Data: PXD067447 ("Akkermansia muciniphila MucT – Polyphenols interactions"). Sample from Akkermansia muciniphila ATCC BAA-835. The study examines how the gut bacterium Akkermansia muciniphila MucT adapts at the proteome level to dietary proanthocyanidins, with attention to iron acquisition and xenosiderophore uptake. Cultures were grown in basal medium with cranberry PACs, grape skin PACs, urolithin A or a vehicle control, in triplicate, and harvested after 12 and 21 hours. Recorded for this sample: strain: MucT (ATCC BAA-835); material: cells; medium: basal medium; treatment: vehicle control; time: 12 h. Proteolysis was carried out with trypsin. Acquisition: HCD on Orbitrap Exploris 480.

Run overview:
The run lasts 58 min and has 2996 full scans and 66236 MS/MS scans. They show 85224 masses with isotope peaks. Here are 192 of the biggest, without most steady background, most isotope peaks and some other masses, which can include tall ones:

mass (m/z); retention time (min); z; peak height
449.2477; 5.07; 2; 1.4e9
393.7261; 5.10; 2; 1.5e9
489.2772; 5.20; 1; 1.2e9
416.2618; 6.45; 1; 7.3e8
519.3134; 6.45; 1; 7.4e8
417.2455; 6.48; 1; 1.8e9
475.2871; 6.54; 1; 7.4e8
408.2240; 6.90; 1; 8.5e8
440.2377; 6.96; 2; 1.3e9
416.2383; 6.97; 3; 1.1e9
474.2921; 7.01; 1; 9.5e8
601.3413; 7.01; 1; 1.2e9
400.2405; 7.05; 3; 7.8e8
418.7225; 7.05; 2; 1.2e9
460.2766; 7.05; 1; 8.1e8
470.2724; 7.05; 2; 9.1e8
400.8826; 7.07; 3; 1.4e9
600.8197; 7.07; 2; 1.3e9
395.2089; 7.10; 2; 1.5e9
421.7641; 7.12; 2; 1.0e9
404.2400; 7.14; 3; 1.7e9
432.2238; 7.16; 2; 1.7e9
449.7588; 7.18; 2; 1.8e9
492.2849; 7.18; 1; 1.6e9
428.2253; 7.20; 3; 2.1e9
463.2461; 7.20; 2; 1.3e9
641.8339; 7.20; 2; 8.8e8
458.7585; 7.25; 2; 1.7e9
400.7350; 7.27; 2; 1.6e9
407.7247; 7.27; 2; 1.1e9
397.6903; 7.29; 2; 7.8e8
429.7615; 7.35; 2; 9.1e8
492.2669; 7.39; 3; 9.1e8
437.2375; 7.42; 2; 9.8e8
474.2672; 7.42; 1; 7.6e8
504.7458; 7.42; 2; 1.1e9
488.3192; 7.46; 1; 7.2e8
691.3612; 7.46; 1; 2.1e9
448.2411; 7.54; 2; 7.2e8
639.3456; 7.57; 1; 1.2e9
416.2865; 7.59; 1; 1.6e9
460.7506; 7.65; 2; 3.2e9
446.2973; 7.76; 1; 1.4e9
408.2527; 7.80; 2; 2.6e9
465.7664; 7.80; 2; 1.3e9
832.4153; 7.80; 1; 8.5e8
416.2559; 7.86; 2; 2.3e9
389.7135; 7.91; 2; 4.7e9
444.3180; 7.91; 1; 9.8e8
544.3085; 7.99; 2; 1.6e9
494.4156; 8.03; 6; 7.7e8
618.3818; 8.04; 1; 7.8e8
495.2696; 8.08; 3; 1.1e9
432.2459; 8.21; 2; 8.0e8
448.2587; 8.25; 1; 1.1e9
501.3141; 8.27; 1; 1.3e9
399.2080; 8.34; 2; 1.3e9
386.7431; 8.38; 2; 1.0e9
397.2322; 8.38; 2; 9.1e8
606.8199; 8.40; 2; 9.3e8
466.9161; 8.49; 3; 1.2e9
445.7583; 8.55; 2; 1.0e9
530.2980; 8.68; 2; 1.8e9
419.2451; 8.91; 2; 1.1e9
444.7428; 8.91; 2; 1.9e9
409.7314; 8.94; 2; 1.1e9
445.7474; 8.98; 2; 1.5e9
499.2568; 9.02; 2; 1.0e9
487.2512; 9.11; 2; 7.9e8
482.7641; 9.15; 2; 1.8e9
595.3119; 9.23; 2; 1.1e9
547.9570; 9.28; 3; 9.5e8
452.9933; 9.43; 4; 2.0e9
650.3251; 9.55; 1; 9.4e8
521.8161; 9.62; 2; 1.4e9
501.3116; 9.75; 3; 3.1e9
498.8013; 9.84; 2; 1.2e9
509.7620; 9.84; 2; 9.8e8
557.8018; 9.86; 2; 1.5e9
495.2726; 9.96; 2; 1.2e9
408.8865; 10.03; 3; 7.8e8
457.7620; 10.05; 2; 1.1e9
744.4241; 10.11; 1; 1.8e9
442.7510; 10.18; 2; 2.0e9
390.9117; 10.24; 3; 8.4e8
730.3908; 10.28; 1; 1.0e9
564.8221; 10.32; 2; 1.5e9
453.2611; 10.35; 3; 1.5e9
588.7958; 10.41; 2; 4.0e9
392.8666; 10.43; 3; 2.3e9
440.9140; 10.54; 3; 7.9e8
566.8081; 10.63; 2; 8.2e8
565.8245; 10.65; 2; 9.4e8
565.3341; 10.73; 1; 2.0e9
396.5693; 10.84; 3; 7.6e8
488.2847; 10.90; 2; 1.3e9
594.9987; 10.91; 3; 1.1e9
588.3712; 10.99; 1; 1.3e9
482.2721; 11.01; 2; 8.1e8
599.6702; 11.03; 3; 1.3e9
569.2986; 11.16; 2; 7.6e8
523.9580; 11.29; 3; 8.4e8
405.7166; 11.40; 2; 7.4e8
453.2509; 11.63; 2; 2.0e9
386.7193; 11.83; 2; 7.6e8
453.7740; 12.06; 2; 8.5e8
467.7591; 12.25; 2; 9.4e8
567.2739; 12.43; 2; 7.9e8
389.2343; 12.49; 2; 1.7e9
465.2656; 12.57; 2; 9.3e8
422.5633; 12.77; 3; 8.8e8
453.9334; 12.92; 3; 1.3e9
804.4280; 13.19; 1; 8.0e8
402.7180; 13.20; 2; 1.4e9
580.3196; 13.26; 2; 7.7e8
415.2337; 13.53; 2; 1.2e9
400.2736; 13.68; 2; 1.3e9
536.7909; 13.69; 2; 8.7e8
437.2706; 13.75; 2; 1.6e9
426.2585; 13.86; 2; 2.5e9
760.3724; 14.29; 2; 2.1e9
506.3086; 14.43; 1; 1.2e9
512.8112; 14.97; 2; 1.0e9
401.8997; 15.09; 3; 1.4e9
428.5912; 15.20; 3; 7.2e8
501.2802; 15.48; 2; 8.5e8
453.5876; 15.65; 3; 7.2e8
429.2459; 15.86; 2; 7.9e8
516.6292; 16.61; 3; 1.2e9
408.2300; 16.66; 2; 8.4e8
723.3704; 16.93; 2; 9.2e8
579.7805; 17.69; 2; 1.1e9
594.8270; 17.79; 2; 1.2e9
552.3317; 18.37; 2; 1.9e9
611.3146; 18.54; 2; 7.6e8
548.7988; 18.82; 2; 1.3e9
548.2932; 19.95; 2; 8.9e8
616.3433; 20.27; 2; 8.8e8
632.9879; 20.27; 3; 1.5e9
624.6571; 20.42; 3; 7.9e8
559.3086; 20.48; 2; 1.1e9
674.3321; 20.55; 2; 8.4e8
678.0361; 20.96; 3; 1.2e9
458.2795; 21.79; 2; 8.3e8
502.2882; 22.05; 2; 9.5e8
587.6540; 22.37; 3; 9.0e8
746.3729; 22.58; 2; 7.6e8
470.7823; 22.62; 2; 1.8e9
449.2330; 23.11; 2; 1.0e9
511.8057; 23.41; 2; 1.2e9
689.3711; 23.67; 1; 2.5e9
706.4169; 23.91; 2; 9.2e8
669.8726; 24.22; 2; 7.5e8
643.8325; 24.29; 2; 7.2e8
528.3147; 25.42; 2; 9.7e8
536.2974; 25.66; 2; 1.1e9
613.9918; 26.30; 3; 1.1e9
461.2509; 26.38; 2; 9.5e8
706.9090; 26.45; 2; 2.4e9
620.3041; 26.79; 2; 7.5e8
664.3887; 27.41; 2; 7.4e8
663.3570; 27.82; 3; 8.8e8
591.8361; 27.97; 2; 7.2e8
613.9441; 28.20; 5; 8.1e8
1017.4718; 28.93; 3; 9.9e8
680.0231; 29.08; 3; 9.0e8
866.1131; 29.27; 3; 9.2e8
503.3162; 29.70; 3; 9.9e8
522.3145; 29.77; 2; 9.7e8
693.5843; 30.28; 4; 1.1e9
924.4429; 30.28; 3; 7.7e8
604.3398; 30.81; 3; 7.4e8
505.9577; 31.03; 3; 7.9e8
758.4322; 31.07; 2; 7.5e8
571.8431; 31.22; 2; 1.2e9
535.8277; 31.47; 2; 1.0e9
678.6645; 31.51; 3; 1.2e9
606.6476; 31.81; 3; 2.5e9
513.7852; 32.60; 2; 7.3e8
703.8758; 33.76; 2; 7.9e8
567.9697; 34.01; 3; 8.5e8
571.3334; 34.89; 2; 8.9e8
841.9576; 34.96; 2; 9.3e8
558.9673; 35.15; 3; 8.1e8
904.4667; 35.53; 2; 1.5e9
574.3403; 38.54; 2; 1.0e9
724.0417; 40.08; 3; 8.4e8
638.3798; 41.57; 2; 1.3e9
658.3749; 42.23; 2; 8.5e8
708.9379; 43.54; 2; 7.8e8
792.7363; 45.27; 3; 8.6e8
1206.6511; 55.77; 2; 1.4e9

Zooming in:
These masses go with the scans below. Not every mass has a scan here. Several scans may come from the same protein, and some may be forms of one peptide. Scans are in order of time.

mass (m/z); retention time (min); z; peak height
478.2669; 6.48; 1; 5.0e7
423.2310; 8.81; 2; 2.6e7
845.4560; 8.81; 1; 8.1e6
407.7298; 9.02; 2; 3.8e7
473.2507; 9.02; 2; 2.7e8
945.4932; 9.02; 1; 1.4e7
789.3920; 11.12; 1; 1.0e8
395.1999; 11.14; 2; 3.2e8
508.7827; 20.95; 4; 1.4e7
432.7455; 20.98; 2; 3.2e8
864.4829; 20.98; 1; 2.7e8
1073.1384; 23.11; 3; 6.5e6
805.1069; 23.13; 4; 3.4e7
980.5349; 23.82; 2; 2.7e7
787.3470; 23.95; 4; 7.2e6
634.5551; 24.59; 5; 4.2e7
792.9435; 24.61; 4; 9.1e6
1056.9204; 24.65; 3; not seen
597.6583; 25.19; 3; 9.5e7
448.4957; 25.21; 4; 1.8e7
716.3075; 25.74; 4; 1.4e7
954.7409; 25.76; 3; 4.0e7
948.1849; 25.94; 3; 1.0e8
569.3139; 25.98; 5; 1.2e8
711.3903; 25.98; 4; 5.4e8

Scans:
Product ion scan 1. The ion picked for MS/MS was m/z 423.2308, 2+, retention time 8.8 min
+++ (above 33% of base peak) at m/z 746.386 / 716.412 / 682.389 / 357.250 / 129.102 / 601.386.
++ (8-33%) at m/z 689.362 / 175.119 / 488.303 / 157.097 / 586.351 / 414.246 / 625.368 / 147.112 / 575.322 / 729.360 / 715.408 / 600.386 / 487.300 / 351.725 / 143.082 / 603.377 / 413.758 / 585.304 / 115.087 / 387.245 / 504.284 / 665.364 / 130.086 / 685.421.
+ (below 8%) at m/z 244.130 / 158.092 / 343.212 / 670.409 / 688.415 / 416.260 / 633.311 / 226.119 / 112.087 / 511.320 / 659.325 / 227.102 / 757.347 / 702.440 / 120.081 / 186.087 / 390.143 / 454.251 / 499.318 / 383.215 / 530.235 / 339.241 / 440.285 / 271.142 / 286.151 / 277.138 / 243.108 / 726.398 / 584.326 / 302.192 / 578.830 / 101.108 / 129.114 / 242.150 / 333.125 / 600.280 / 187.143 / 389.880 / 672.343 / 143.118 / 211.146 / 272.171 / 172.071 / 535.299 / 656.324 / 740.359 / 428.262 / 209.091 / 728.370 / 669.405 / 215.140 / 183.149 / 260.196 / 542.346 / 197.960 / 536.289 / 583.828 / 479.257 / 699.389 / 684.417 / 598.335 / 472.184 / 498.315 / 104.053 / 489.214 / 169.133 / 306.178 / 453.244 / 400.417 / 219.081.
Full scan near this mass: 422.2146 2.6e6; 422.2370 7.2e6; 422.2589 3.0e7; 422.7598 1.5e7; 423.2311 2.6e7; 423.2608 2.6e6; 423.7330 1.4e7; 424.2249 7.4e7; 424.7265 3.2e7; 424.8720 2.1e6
Suggested sequence: VGNAM(ox)PLK 99%
Source protein: Large ribosomal subunit protein uL2 (rplB, B2UMT7)
What each peak is:
y7	746.39
y7-CH4SO	682.39
y3	357.25
a2	129.10
y6	689.36
b2	157.10
y6-CH4SO	625.37
y1	147.11
y5	575.32
y7-NH3	729.36
y4	504.28
y1-NH3	130.09
y4-NH3++	244.13
y5-CH4SO	511.32
int GNAM(ox)	390.14
y3-H2O	339.24
y4-CH4SO	440.29
b3	271.14
int GNA	243.11
K immonium	101.11
int NAM(ox)	333.13
y6-NH3	672.34
y2	260.20
b5-NH3	472.18
M immonium	104.05
b5	489.21

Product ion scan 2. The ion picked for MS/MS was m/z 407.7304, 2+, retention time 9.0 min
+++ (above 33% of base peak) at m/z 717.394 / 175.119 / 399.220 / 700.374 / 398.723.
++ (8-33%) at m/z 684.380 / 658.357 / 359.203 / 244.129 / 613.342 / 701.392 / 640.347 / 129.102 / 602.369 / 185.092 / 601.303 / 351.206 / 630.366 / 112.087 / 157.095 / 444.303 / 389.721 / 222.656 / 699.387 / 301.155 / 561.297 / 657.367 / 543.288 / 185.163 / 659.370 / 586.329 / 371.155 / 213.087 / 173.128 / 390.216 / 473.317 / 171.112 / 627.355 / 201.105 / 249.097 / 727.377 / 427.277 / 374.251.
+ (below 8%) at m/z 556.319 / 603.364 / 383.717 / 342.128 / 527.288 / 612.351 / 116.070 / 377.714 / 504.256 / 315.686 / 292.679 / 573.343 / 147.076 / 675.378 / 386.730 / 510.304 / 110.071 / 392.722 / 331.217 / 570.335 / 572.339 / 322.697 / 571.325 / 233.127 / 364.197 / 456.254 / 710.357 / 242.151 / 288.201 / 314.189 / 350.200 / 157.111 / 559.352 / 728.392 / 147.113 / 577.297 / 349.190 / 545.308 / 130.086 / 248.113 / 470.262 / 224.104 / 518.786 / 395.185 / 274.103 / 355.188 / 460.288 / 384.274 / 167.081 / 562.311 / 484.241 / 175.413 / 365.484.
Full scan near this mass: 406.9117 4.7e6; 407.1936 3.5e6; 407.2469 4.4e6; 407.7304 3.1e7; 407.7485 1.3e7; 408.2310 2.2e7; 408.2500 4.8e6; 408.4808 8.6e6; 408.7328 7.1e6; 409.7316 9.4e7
Suggested sequence: PSGEIRR 99%
Source protein: Large ribosomal subunit protein uL2 (rplB, B2UMT7)
What each peak is:
y6	717.39
y1	175.12
p-NH3++	399.22
y6-NH3	700.37
p-H2O++	398.72
y6++	359.20
y5-NH3	613.34
b6	640.35
b2	185.09
y5	630.37
R-NH3 immonium	112.09
a2	157.10
y3	444.30
y6-H2O	699.39
b4	371.16
y3-NH3	427.28
y4-NH3	556.32
y5-H2O	612.35
y5++	315.69
y4	573.34
y2	331.22
int GEIR	456.25
y2-NH3	314.19
y6-H2O++	350.20
b3-H2O	224.10
int SGE	274.10
b2-H2O	167.08
b5	484.24

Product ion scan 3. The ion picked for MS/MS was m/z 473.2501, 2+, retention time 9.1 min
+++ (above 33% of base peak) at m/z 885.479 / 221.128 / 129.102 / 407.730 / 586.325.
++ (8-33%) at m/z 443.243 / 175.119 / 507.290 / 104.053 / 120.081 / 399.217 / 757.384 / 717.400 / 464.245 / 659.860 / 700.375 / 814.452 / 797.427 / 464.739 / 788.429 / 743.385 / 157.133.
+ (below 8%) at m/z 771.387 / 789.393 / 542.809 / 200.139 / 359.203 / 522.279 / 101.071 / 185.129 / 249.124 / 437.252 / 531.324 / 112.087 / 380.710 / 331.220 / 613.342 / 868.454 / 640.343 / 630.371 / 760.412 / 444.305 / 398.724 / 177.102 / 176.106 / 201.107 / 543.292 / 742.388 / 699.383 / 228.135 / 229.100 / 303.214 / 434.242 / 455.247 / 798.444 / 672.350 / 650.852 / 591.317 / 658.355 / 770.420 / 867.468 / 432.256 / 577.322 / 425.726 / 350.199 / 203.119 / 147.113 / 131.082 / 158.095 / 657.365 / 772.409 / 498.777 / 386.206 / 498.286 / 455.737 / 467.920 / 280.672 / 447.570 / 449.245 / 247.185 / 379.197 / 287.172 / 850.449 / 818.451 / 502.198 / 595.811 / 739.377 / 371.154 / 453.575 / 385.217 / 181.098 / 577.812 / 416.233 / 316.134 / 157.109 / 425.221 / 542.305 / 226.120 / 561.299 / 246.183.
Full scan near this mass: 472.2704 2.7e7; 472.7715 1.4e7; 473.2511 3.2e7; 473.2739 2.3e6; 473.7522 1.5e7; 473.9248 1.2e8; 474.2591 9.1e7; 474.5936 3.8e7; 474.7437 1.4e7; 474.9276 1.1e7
Compared with scan 2, the neutral mass is about 131.04 Da heavier. The two peak together, so the shorter may have broken off the longer in the ion source. The peaks in common include scan 2's y1, y2, y3, y5, y6 and y6++. Shifted by that mass: scan 2's b2 to 316.13 (b3 here), b4 to 502.20 (b5 here), b6 to 771.39 (b7 here).
Suggested sequence: MPSGEIRR 99%
Source protein: Large ribosomal subunit protein uL2 (rplB, B2UMT7)
What each peak is:
y7++	407.73
y1	175.12
M immonium	104.05
y7-NH3++	399.22
y6	717.40
p-H2O++	464.25
y6-NH3	700.38
y7	814.45
y7-NH3	797.43
p-NH3++	464.74
a7	743.39
b7	771.39
y6++	359.20
R-NH3 immonium	112.09
y2	331.22
y5-NH3	613.34
int PSGEIR	640.34
y5	630.37
y3	444.31
y7-H2O++	398.72
a2	201.11
y6-H2O	699.38
b2	229.10
y6-H2O++	350.20
y1-NH3	158.10
b5	502.20
int PSGE	371.15
b3	316.13
y1-H2O	157.11
Probable co-eluting peptide: TFSAKPQEVERK, charge 3, m/z 473.92; its peaks: y1 147.11, b2 249.12, y2 303.21, y3 432.26, y4 531.32, y6 788.43, y7 885.48

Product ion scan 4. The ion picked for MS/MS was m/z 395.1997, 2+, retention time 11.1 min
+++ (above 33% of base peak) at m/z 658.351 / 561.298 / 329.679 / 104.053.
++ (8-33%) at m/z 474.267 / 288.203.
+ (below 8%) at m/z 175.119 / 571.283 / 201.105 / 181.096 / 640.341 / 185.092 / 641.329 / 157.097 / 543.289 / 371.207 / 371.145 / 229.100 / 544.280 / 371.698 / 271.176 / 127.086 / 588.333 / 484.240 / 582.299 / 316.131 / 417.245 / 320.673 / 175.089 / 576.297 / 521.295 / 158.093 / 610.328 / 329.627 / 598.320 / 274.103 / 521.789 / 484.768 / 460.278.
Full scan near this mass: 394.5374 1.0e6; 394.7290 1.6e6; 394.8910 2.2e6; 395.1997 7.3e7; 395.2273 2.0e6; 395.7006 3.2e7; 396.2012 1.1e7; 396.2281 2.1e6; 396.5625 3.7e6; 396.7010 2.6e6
Against scan 3, this peptide measures about 156.10 Da lighter. Recurring here: scan 3's b2, b3 and y1. Moved by the same mass, divided by the ion's charge: scan 3's y3 to 288.20 (y2 here), y5 to 474.27 (y4 here), y6 to 561.30 (y5 here), y7 to 658.35 (y6 here), y7++ to 329.68 (y6++ here).
Suggested sequence: MPSGEIR 99%
Source protein: Large ribosomal subunit protein uL2 (rplB, B2UMT7)
What each peak is:
y6	658.35
y5	561.30
y6++	329.68
M immonium	104.05
y4	474.27
y2	288.20
y1	175.12
a2	201.11
y6-H2O	640.34
int PS	185.09
y6-NH3	641.33
int PS-CO	157.10
y5-H2O	543.29
b2	229.10
y2-NH3	271.18
int PSGEI	484.24
b3	316.13
y3	417.25
y6-H2O++	320.67
y1-NH3	158.09
int SGE	274.10

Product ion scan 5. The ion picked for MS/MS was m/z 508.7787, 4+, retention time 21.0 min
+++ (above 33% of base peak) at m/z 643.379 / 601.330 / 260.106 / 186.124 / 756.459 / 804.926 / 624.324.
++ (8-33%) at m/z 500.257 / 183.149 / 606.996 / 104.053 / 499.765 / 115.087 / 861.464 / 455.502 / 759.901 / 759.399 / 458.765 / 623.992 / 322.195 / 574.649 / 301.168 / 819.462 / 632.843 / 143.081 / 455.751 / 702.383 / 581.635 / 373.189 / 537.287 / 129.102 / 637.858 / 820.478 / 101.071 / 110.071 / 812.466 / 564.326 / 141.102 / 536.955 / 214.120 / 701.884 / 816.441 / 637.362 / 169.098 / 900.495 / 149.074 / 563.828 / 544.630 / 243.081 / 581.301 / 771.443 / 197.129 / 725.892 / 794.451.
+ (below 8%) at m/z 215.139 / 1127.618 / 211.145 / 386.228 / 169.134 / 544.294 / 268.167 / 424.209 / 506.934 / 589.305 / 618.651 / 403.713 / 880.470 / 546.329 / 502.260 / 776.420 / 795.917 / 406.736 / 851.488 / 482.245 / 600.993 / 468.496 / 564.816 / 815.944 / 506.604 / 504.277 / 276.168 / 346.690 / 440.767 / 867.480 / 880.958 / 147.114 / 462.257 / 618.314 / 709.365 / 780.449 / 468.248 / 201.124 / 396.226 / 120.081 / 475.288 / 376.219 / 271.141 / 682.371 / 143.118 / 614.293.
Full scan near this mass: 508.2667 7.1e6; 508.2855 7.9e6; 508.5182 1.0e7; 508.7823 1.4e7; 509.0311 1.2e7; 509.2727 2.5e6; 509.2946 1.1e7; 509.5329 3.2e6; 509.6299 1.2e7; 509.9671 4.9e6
Suggested sequence: NVPLGTSVHNIEIRPGSGGK 99%
Source protein: Large ribosomal subunit protein uL2 (rplB, B2UMT7)
What each peak is:
a2	186.12
y16++	804.93
y12-NH3++	624.32
y18+++	607.00
y17++	861.46
y18++++	455.50
y17+++	574.65
y12++	632.84
y18++++ iso1	455.75
y16+++ iso1	537.29
y1-H2O	129.10
H immonium	110.07
y16+++	536.96
b2	214.12
y9	900.50
y8	771.44
y14++	725.89
y11	1127.62
y8++	386.23
int PLG	268.17
y6	502.26
y15++	776.42
y16-H2O++	795.92
p-H2O++++	504.28
y1	147.11
y13++	682.37
Probable co-eluting peptide: MQLPAVQTK, charge 2, m/z 508.29; its peaks: b2 260.11, b3 373.19, y3 376.22, y4 475.29, y5 546.33, y6 643.38, y7 756.46

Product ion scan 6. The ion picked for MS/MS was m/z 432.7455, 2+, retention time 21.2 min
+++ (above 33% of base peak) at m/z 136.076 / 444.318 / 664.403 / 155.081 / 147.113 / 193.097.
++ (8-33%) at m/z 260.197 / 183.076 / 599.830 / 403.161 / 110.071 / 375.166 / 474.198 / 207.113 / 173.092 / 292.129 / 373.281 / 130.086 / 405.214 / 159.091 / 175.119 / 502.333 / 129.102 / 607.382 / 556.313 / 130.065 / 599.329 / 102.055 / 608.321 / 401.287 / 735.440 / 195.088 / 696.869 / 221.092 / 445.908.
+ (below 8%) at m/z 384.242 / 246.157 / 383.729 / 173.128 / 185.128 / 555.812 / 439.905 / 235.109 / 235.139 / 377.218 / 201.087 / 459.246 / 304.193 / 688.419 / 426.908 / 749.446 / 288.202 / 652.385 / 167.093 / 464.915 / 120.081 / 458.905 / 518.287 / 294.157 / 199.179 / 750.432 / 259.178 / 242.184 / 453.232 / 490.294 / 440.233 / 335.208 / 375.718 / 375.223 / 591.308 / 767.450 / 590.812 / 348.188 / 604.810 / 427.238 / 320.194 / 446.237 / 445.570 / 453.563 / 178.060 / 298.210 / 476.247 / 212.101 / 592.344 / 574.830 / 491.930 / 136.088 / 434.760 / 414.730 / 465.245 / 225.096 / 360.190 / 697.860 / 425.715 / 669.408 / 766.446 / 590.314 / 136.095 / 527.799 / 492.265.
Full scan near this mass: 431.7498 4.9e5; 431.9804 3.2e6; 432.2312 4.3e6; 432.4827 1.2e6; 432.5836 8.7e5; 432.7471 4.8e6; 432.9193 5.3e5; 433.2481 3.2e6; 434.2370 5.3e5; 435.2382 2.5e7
Suggested sequence: EAGYALIK 99%
Source protein: Large ribosomal subunit protein uL2 (rplB, B2UMT7)
What each peak is:
Y immonium	136.08
y4	444.32
y6	664.40
y1	147.11
int GY-CO	193.10
y2	260.20
b2-H2O	183.08
b4-H2O	403.16
b5-H2O	474.20
int YA-CO	207.11
a2	173.09
int AGY	292.13
y3	373.28
y1-NH3	130.09
int GYAL	405.21
y1-H2O	129.10
y5	607.38
a1	102.06
y7	735.44
int GY	221.09
int AL	185.13
int YA	235.11
b2	201.09
y5++	304.19
y2-H2O	242.18
int ALI	298.21

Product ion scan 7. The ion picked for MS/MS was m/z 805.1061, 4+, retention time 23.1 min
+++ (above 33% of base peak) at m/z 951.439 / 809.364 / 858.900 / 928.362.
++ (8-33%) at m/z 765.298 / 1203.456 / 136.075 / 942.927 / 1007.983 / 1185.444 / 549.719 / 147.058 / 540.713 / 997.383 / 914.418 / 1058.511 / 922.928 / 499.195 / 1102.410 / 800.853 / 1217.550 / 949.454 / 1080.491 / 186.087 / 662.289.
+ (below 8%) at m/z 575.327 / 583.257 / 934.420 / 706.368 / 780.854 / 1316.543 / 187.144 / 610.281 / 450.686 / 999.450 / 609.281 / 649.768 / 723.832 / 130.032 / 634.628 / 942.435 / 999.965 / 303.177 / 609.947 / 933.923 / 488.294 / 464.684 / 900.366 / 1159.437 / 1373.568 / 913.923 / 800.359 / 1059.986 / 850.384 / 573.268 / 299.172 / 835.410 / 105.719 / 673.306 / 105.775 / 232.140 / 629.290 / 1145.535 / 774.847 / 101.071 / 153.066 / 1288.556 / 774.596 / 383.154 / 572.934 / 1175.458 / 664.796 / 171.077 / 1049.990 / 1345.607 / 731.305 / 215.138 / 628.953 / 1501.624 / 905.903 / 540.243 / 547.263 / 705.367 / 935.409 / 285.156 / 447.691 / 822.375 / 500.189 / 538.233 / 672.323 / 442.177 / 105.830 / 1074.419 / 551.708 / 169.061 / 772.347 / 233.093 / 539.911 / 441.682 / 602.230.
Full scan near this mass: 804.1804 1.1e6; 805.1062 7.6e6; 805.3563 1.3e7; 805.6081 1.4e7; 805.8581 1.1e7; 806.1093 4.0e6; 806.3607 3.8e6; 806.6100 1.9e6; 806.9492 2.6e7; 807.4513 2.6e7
Suggested sequence: RFNEDCYC(pam)TIGQVGNTQHMNEMSGKAGR 90%
Source protein: Large ribosomal subunit protein uL2 (rplB, B2UMT7)
What each peak is:
y18++	951.44
y15++	809.36
y16++	858.90
b7	928.36
b6	765.30
b9	1203.46
Y immonium	136.08
y18-NH3++	942.93
y19++	1007.98
b9-H2O	1185.44
y17-NH3++	914.42
y20++	1058.51
y17++	922.93
b8	1102.41
b13++	800.85
y11	1217.55
y9	949.45
y10	1080.49
int GQ	186.09
b5	662.29
y6	575.33
y7	706.37
y14++	780.85
b10	1316.54
int TI-CO	187.14
y11++	609.28
b10-H2O++	649.77
y13++	723.83
y18+++	634.63
y18-H2O++	942.44
y3	303.18
y5	488.29
b7++	464.68
a7	900.37
b11	1373.57
y17-H2O++	913.92
y15-H2O++	800.36
y16-NH3++	850.38
y16+++ iso1	573.27
int IGQ	299.17
y8	835.41
y12++	673.31
y2	232.14
y21++	1145.54
Q immonium	101.07
b6++	383.15
y16+++	572.93
a9	1175.46
y12-NH3++	664.80
y20-NH3++	1049.99
y12	1345.61
int TI	215.14
b12	1501.62
y15+++ iso1	540.24
b4	547.26
int GQV	285.16
y19+++	672.32
a8	1074.42
b8++	551.71
y14-NH3++	772.35
y15+++	539.91
b9++	602.23

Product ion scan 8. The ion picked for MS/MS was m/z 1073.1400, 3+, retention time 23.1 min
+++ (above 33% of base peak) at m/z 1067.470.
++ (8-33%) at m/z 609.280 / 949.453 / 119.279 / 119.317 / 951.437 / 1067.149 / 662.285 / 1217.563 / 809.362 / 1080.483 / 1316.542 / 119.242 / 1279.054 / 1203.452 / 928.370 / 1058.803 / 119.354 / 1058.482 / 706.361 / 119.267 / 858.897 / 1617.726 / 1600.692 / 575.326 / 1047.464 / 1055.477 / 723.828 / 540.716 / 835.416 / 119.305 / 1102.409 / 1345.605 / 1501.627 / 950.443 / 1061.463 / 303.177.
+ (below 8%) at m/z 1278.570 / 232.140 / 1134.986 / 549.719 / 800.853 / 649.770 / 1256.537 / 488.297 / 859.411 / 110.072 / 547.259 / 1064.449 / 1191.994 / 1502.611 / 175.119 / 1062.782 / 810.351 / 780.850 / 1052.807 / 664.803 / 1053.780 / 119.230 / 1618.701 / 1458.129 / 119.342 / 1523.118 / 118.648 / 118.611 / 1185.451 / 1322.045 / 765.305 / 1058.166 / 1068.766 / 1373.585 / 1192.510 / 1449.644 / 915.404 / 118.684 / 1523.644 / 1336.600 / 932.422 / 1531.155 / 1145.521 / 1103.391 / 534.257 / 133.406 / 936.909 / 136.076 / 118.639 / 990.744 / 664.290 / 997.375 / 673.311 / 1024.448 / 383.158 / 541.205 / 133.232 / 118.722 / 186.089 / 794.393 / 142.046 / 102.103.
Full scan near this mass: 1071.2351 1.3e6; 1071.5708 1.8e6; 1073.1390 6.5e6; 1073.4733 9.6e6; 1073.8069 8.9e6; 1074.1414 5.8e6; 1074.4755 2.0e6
The same neutral mass as scan 7, in a different charge state and at about the same time. Recurring here: that scan's y12, y12++, y13++, y14++, y15++, y16++, y18++ and y21++.
Suggested sequence: RFNEDCYC(pam)TIGQVGNTQHMNEMSGKAGR 90%
Source protein: Large ribosomal subunit protein uL2 (rplB, B2UMT7)
What each peak is:
p-NH3+++	1067.47
y11++	609.28
y9	949.45
y18++	951.44
p-H2O+++	1067.15
b5	662.29
y11	1217.56
y15++	809.36
y10	1080.48
b10	1316.54
b9	1203.45
b7	928.37
y7	706.36
y16++	858.90
y15	1617.73
b13	1600.69
y6	575.33
y13++	723.83
y8	835.42
b8	1102.41
y12	1345.61
b12	1501.63
y3	303.18
y23++	1278.57
y2	232.14
b19++	1134.99
b13++	800.85
b10-H2O++	649.77
b21++	1256.54
y5	488.30
H immonium	110.07
b4	547.26
b20++	1191.99
y1	175.12
y14++	780.85
y12-NH3++	664.80
b25++	1458.13
b9-H2O	1185.45
b22++	1322.05
b6	765.31
b11	1373.59
y9-NH3	932.42
y27++	1531.16
y21++	1145.52
b16++	936.91
Y immonium	136.08
y12++	673.31
b6++	383.16
int GQ	186.09

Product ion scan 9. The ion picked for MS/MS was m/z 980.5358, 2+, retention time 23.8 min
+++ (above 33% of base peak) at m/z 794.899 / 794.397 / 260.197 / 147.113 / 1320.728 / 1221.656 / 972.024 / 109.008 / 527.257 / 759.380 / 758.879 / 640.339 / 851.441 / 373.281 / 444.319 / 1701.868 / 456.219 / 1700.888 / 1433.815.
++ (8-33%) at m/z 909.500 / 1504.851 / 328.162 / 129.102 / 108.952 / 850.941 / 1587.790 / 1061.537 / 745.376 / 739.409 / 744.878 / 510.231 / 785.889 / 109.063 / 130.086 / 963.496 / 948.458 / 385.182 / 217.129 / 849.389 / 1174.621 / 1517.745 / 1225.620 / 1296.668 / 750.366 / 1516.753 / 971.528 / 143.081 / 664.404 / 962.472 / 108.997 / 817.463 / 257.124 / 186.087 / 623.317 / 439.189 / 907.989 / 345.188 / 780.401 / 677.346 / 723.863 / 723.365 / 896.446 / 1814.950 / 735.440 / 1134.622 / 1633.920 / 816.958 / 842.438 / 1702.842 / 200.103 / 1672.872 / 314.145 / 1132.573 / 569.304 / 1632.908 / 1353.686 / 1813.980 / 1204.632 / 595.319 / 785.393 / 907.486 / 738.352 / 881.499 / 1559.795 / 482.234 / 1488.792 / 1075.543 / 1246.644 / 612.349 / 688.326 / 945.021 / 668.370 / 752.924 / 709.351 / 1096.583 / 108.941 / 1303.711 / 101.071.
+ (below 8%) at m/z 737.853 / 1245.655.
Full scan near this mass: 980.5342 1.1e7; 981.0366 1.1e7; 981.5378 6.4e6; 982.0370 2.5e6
Against scan 6, the neutral mass is about 1095.58 Da heavier. Recurring here: that scan's y1, y2, y3, y4, y6 and y7. Moved by the same mass: that scan's b2 to 1296.67 (b13 here).
Suggested sequence: AAGQQAIVSNREAGYALIK 99%
Source protein: Large ribosomal subunit protein uL2 (rplB, B2UMT7)
What each peak is:
b16++ iso1	794.90
b16++	794.40
y2	260.20
y1	147.11
y12	1320.73
y11	1221.66
p-NH3++	972.02
b6	527.26
b15++ iso1	759.38
b15++	758.88
b7	640.34
b17++ iso1	851.44
y3	373.28
y4	444.32
b5	456.22
b17	1700.89
y13	1433.82
y17++	909.50
y14	1504.85
b4	328.16
y1-H2O	129.10
b17++	850.94
b16	1587.79
b8	739.41
b6-NH3	510.23
b16-NH3++	785.89
y1-NH3	130.09
int AGQQ	385.18
b15 iso1	1517.75
b12	1225.62
b13	1296.67
b15-NH3++	750.37
b15	1516.75
p-H2O++	971.53
b2	143.08
y6	664.40
y15++ iso1	817.46
int QQ	257.12
int GQ	186.09
b7-NH3	623.32
b5-NH3	439.19
b18++ iso1	907.99
b14++	677.35
y7	735.44
y10	1134.62
y15 iso1	1633.92
y15++	816.96
b3	200.10
a17	1672.87
int GQQ	314.15
y15	1632.91
b14	1353.69
y11-NH3	1204.63
b16-H2O++	785.39
b18++	907.49
a16	1559.80
a7	612.35
y18++	945.02
y14++	752.92
b11	1096.58
y12-NH3	1303.71
Q immonium	101.07

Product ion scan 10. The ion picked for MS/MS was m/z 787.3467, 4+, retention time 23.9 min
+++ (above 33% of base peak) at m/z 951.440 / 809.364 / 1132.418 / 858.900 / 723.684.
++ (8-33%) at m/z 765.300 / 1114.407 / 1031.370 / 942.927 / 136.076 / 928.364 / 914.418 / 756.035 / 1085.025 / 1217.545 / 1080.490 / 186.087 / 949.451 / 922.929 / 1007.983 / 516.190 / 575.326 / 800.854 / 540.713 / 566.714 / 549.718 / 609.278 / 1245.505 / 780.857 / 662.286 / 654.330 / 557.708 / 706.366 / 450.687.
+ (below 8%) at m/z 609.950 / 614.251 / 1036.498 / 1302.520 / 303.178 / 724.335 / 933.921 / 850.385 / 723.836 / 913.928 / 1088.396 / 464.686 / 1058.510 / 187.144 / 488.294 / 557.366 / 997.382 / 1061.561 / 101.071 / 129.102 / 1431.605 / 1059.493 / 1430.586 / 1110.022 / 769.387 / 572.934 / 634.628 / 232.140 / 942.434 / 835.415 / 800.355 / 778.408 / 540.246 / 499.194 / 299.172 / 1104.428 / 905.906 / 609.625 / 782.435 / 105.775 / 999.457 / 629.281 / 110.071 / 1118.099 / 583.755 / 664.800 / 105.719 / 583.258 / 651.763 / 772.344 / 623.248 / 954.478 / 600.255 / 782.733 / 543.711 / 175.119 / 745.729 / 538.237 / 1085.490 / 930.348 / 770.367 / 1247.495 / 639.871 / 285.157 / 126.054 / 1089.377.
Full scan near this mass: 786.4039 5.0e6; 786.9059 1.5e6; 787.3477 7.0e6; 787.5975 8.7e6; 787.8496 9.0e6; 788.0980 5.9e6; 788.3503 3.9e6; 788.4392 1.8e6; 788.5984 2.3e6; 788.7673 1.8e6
Relative to scan 7, this peptide measures about 71.04 Da lighter. Shared peaks include that scan's y15++, y16++, y16+++, y17++, y18++, y18+++, y19++ and y20++. Moved by the same mass, divided by the ion's charge: that scan's b8 to 1031.37, b8++ to 516.19, b9 to 1132.42, b9++ to 566.71, b10 to 1245.51.
Suggested sequence: RFNEDCYCTIGQVGNTQHMNEMSGKAGR 99%
Source protein: Large ribosomal subunit protein uL2 (rplB, B2UMT7)
What each peak is:
y18++	951.44
y15++	809.36
b9	1132.42
y16++	858.90
b6	765.30
b9-H2O	1114.41
b8	1031.37
y18-NH3++	942.93
Y immonium	136.08
b7	928.36
y17-NH3++	914.42
y11	1217.55
y10	1080.49
int GQ	186.09
y9	949.45
y17++	922.93
y19++	1007.98
b8++	516.19
y6	575.33
y15-NH3++	800.85
b9++	566.71
y11++	609.28
b10	1245.51
y14++	780.86
b5	662.29
b9-H2O++	557.71
y7	706.37
b10-H2O++	614.25
b11	1302.52
y3	303.18
y13++ iso1	724.34
y16-NH3++	850.39
y13++	723.84
y17-H2O++	913.93
b7++	464.69
y20++	1058.51
y5	488.29
Q immonium	101.07
b12	1430.59
y21++	1110.02
y16+++	572.93
y18+++	634.63
y2	232.14
y18-H2O++	942.43
y8	835.42
y15-H2O++	800.36
int IGQ	299.17
a9	1104.43
y19-NH3++	999.46
H immonium	110.07
y12-NH3++	664.80
b11++	651.76
y14-NH3++	772.34
b10++	623.25
y1	175.12
int GQV	285.16

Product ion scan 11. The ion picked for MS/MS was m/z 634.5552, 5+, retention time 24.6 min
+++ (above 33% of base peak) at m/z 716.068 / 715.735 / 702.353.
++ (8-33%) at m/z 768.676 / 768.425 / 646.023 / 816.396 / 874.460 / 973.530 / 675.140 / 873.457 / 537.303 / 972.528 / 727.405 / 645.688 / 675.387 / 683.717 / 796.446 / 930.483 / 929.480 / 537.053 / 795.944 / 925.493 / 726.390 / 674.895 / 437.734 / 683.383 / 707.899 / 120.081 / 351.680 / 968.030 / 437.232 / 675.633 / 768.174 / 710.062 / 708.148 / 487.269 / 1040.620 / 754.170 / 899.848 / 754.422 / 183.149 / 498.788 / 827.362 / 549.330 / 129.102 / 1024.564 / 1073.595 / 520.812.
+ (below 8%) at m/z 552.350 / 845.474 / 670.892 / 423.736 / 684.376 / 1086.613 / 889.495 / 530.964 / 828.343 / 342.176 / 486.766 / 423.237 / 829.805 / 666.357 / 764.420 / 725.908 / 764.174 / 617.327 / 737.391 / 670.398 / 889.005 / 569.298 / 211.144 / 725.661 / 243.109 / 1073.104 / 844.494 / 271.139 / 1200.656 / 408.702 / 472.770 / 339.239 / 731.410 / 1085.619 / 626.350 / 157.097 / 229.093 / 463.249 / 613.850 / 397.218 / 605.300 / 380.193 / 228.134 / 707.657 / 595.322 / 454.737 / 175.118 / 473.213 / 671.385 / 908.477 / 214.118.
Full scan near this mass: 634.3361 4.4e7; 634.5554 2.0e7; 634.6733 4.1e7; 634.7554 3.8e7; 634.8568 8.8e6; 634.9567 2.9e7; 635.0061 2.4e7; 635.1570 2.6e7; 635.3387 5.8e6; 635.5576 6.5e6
Suggested sequence: VGNAMPLKNVPLGTSVHNIEIRPGSGGKVAR 99%
Source protein: Large ribosomal subunit protein uL2 (rplB, B2UMT7)
What each peak is:
y21+++ iso1	716.07
y21+++	715.74
y19+++ iso1	646.02
y19+++	645.69
y20+++ iso1	683.72
y15++ iso1	796.45
y15++	795.94
b9	925.49
y20+++	683.38
y19++	968.03
y11++	549.33
a2	129.10
b10	1024.56
int PLKNV	552.35
y16++	845.47
y15+++	530.96
b4	342.18
y13++	670.40
int GNA	243.11
y21++	1073.10
b3	271.14
int PLK	339.24
y8	731.41
b2	157.10
b9++	463.25
y12++	613.85
b8-H2O++	397.22
b9-NH3++	454.74
y1	175.12
b5	473.21
Probable co-eluting peptide: VGRIDGQFVINPTNSQR, charge 3, m/z 634.34; its peaks: y5 605.30, y6 702.35, b7 726.39, y7 816.40, b8 873.46, y8 929.48, b9 972.53

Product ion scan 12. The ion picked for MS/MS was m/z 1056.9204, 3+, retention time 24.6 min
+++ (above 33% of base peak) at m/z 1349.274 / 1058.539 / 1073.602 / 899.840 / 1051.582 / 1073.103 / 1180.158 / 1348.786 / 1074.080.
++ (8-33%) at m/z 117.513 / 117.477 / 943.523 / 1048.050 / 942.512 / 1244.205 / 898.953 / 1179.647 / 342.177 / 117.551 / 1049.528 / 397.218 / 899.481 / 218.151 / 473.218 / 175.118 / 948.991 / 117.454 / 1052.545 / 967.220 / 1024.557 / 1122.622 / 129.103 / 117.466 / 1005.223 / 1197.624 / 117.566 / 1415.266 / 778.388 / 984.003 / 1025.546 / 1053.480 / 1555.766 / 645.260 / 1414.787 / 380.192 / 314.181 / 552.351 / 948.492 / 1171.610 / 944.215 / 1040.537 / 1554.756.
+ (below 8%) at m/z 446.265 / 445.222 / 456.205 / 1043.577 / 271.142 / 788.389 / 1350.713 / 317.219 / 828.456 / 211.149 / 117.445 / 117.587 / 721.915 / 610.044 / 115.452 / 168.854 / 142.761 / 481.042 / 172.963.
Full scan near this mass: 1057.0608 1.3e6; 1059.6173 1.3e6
The same neutral mass as scan 11, in a different charge state and at about the same time. The peaks in common include scan 11's b3, b4, b5, b10, y1 and y21++.
Suggested sequence: VGNAMPLKNVPLGTSVHNIEIRPGSGGKVAR 90%
Source protein: Large ribosomal subunit protein uL2 (rplB, B2UMT7)
What each peak is:
y21++ iso1	1073.60
y21++	1073.10
y23++ iso1	1180.16
y26++	1348.79
y23++	1179.65
b4	342.18
b8-H2O++	397.22
b5	473.22
y1	175.12
b10	1024.56
y22++	1122.62
a2	129.10
a4	314.18
a5	445.22
b3	271.14
y9	828.46

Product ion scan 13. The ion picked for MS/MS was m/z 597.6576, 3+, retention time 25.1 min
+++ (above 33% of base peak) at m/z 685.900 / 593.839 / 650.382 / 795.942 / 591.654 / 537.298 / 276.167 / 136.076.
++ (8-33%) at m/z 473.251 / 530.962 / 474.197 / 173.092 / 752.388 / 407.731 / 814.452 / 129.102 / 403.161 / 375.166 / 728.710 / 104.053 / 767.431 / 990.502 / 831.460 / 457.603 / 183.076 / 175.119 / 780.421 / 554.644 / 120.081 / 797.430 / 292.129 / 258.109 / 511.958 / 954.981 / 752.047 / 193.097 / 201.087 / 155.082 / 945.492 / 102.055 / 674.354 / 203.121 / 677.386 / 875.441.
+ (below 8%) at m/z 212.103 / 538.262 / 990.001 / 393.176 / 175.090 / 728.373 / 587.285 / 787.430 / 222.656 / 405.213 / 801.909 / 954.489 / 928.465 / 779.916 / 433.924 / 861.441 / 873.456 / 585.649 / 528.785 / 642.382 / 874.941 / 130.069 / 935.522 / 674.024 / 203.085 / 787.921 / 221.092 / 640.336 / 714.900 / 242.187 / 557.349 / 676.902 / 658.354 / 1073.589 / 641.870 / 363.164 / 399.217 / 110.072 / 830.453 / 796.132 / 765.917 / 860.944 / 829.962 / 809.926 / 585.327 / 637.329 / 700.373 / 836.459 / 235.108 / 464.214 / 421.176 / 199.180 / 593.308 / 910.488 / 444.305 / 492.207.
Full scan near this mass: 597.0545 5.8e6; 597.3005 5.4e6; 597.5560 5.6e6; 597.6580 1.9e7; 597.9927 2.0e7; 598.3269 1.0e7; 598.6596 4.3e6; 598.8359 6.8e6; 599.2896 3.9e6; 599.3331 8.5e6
Compared with scan 3, the neutral mass is about 845.47 Da heavier. Shared peaks include that scan's y1, y3, y7 and y7++.
Suggested sequence: EAGYALIKMPSGEIRR 99%
Source protein: Large ribosomal subunit protein uL2 (rplB, B2UMT7)
What each peak is:
y12++	685.90
y10++	593.84
y11++	650.38
y14++	795.94
p-H2O+++	591.65
y9++	537.30
Y immonium	136.08
y8++	473.25
y14+++	530.96
b5-H2O	474.20
a2	173.09
y7++	407.73
y7	814.45
b4-H2O	403.16
M immonium	104.05
y13++	767.43
y15++	831.46
b2-H2O	183.08
y1	175.12
y15+++	554.64
y7-NH3	797.43
int AGY	292.13
b3	258.11
y13+++	511.96
int GY-CO	193.10
b2	201.09
y8	945.49
a1	102.06
y12-NH3++	677.39
b6-H2O	587.29
y14-NH3++	787.43
y3++	222.66
int GYAL	405.21
y8-NH3	928.47
b10-H2O++	528.79
int GY	221.09
int IK	242.19
y9	1073.59
y11-NH3++	641.87
int AGYA	363.16
y7-NH3++	399.22
y10-NH3++	585.33
b7-H2O	700.37
int YA	235.11
a5	464.21
y3	444.31
b5	492.21

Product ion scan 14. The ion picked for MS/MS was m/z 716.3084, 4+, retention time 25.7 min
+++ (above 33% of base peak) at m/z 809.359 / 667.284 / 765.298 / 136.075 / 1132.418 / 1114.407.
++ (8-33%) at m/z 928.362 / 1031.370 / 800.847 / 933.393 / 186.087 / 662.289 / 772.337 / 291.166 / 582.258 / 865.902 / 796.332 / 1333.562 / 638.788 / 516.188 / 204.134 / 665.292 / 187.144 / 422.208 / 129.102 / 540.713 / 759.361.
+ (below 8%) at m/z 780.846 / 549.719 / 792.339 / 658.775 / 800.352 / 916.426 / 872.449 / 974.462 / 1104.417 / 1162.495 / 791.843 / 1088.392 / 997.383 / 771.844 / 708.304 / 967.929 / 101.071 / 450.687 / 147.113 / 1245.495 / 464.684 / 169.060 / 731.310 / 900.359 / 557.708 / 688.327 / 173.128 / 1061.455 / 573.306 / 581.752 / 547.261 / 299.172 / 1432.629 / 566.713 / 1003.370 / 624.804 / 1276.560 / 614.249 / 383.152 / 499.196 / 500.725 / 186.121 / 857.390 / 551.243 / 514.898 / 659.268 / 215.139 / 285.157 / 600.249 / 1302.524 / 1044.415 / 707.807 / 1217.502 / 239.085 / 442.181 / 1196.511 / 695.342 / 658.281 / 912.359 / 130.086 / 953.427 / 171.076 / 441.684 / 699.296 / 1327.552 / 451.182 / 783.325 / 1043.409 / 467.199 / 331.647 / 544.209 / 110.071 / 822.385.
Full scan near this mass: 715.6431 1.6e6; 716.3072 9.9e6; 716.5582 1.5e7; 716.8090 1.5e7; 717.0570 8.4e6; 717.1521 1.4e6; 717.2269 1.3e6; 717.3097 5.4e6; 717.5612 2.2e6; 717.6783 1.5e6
Compared with scan 10, the neutral mass is about 284.15 Da lighter. Shared peaks include scan 10's b7, b7++, b8, b8++, b9, b9++, b10 and b11. Moved by the same mass: scan 10's y5 to 204.13 (y2 here), y6 to 291.17 (y3 here), y7 to 422.21 (y4 here), y9 to 665.29 (y6 here), y10 to 796.33 (y7 here).
Suggested sequence: RFNEDCYCTIGQVGNTQHMNEMSGK 99%
Source protein: Large ribosomal subunit protein uL2 (rplB, B2UMT7)
What each peak is:
y15++	809.36
y12++	667.28
b6	765.30
Y immonium	136.08
b9	1132.42
b9-H2O	1114.41
b7	928.36
b8	1031.37
y15-NH3++	800.85
y8	933.39
int GQ	186.09
b5	662.29
y14-NH3++	772.34
y3	291.17
y16++	865.90
y7	796.33
y12	1333.56
b8++	516.19
y2	204.13
y6	665.29
int TI-CO	187.14
y4	422.21
y1-H2O	129.10
y14++	780.85
y12-NH3++	658.78
y15-H2O++	800.35
y17++	916.43
a9	1104.42
y10	1162.50
y14-H2O++	771.84
y13-NH3++	708.30
y18++	967.93
Q immonium	101.07
y1	147.11
b10	1245.50
b7++	464.68
b9-H2O++	557.71
y9	1061.46
y10++	581.75
b4	547.26
int IGQ	299.17
y13	1432.63
b9++	566.71
a8	1003.37
b10-H2O++	614.25
b6++	383.15
y16-NH3++	857.39
int TI	215.14
int GQV	285.16
b11	1302.52
y9-NH3	1044.42
y13-H2O++	707.81
a10	1217.50
y12-H2O++	658.28
y1-NH3	130.09
y8++	467.20
b5++	331.65
H immonium	110.07

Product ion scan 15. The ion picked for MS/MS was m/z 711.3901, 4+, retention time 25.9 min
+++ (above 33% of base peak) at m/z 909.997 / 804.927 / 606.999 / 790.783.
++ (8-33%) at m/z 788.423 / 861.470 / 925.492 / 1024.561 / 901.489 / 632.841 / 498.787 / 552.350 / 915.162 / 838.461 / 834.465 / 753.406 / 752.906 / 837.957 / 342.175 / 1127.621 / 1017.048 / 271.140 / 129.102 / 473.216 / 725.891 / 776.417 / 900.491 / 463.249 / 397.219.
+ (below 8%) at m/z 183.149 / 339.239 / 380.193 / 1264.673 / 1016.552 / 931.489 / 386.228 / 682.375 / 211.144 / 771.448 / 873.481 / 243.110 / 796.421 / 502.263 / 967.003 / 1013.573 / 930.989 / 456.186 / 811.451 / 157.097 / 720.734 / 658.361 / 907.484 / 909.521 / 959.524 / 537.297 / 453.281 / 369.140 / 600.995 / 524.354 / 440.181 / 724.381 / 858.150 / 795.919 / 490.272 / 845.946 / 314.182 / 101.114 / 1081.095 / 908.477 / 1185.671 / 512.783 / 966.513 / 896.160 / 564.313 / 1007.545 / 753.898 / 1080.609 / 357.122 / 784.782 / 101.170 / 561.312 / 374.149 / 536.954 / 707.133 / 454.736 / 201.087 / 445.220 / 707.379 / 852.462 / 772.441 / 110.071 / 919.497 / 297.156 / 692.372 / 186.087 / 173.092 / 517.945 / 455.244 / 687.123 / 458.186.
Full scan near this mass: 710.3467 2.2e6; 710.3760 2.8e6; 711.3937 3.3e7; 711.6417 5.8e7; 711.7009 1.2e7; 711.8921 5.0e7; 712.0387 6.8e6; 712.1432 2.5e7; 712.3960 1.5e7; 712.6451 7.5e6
Compared with scan 12, the neutral mass is about 326.21 Da lighter. Shared peaks include scan 12's b3, b4, b5 and b10. Shifted by that mass, divided by the ion's charge: scan 12's y21++ to 910.00 (y18++ here), y22++ to 959.52 (y19++ here), y23++ to 1016.55 (y20++ here), y26++ to 1185.67 (y23++ here).
Suggested sequence: VGNAMPLKNVPLGTSVHNIEIRPGSGGK 99%
Source protein: Large ribosomal subunit protein uL2 (rplB, B2UMT7)
What each peak is:
y18++	910.00
y16++	804.93
y18+++	607.00
y23+++	790.78
y17++	861.47
b9	925.49
b10	1024.56
y18-NH3++	901.49
y12++	632.84
int PLKNV	552.35
y27+++	915.16
y24+++	834.47
b4	342.18
y11	1127.62
y20++ iso1	1017.05
b3	271.14
a2	129.10
b5	473.22
y14++	725.89
y15++	776.42
y9	900.49
b9++	463.25
b8-H2O++	397.22
int PL-CO	183.15
int PLK	339.24
y12	1264.67
y20++	1016.55
y8++	386.23
y13++	682.38
int PL	211.14
y8	771.45
int GNA	243.11
y16-NH3++	796.42
y6	502.26
y10	1013.57
b5-NH3	456.19
b8	811.45
b2	157.10
y21+++	720.73
y7	658.36
b9-H2O	907.48
y19++	959.52
int PLKN	453.28
y16-H2O++	795.92
a4	314.18
y23++	1185.67
b10++	512.78
y26+++	896.16
y11++	564.31
b10-NH3	1007.55
y21++	1080.61
b11++	561.31
int GNAM	374.15
y16+++	536.95
p-NH3++++	707.13
b9-NH3++	454.74
a5	445.22
p-NH3++++ iso1	707.38
y17-H2O++	852.46
H immonium	110.07
int NA	186.09
y15+++	517.95

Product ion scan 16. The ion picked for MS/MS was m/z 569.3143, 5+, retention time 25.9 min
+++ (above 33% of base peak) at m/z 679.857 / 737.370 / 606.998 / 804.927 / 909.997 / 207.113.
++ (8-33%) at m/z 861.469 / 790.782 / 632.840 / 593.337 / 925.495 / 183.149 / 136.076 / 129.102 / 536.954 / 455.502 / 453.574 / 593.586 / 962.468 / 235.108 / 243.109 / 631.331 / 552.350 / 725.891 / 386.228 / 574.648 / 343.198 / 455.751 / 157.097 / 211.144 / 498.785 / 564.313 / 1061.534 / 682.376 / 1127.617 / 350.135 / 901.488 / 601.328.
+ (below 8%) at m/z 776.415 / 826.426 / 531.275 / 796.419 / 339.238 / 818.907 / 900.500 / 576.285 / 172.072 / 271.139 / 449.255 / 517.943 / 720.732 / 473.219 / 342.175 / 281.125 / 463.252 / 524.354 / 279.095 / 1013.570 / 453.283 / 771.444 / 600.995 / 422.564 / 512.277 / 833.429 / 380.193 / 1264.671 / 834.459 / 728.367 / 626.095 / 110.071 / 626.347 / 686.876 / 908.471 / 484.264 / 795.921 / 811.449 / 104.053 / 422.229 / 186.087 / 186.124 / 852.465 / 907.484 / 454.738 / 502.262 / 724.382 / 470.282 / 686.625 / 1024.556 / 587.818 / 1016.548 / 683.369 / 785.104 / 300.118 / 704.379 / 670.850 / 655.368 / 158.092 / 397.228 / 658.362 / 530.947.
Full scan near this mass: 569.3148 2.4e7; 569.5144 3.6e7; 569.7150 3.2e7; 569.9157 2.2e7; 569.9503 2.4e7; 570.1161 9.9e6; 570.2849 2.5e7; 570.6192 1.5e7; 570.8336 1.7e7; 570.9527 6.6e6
The same neutral mass as scan 15, in a different charge state and at about the same time. Recurring here: that scan's y16+++, y17++, y18++, y18+++, y20++, y21+++, y23+++ and y24+++.
Suggested sequence: VGNAMPLKNVPLGTSVHNIEIRPGSGGK 99%
Source protein: Large ribosomal subunit protein uL2 (rplB, B2UMT7)
What each peak is:
y18+++	607.00
y16++	804.93
y18++	910.00
y17++	861.47
y23+++	790.78
y12++	632.84
b9	925.50
int PL-CO	183.15
a2	129.10
y16+++	536.95
int GNA	243.11
int PLKNV	552.35
y14++	725.89
y8++	386.23
y17+++	574.65
b2	157.10
int PL	211.14
y11++	564.31
y13++	682.38
y11	1127.62
y18-NH3++	901.49
y15++	776.42
y16-NH3++	796.42
int PLK	339.24
y9	900.50
int GN	172.07
b3	271.14
y15+++	517.94
y21+++	720.73
b5	473.22
b4	342.18
b9++	463.25
y10	1013.57
int PLKN	453.28
y8	771.44
y12+++ iso1	422.56
y12	1264.67
y24+++	834.46
H immonium	110.07
b9-NH3	908.47
y14+++	484.26
y16-H2O++	795.92
b8	811.45
M immonium	104.05
y12+++	422.23
int NA	186.09
y2-H2O	186.12
y17-H2O++	852.47
b9-H2O	907.48
b9-NH3++	454.74
y6	502.26
int MPLK	470.28
b10	1024.56
y20++	1016.55
int NA-CO	158.09
b8-H2O++	397.23
y7	658.36
Probable co-eluting peptide: AYDPSLVEEKWQSR, charge 3, m/z 569.95; its peaks: b2 235.11, b3 350.14, y4 576.29, y5 704.38, y6 833.43, y7 962.47, y8 1061.53

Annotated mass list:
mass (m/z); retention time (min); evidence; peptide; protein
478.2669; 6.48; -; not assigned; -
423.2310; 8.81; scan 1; VGNAM(ox)PLK; rplB
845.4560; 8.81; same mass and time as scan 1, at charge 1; VGNAM(ox)PLK; rplB
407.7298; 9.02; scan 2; PSGEIRR; rplB
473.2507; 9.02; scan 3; MPSGEIRR; rplB
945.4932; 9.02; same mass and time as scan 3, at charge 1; MPSGEIRR; rplB
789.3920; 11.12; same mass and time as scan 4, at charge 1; MPSGEIR; rplB
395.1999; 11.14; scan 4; MPSGEIR; rplB
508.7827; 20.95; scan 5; NVPLGTSVHNIEIRPGSGGK; rplB
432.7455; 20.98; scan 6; EAGYALIK; rplB
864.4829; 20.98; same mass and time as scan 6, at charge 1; EAGYALIK; rplB
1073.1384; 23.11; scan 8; RFNEDCYC(pam)TIGQVGNTQHMNEMSGKAGR; rplB
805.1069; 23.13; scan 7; RFNEDCYC(pam)TIGQVGNTQHMNEMSGKAGR; rplB
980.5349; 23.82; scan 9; AAGQQAIVSNREAGYALIK; rplB
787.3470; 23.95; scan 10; RFNEDCYCTIGQVGNTQHMNEMSGKAGR; rplB
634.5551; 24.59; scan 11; VGNAMPLKNVPLGTSVHNIEIRPGSGGKVAR; rplB
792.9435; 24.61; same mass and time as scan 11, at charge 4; VGNAMPLKNVPLGTSVHNIEIRPGSGGKVAR; rplB
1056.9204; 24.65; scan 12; VGNAMPLKNVPLGTSVHNIEIRPGSGGKVAR; rplB
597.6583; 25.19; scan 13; EAGYALIKMPSGEIRR; rplB
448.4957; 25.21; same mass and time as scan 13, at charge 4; EAGYALIKMPSGEIRR; rplB
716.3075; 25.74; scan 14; RFNEDCYCTIGQVGNTQHMNEMSGK; rplB
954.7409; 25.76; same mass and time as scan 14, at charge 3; RFNEDCYCTIGQVGNTQHMNEMSGK; rplB
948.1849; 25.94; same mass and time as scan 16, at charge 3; VGNAMPLKNVPLGTSVHNIEIRPGSGGK; rplB
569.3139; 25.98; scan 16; VGNAMPLKNVPLGTSVHNIEIRPGSGGK; rplB
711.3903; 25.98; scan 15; VGNAMPLKNVPLGTSVHNIEIRPGSGGK; rplB

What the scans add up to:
- Scans 1, 2, 3, 4, 5, 6, 7, 8, 9, 10, 11, 12, 13, 14, 15 and 16: 12 peptides of Large ribosomal subunit protein uL2 (rplB, B2UMT7). These scans cover residues 126-210 of its 278 residues.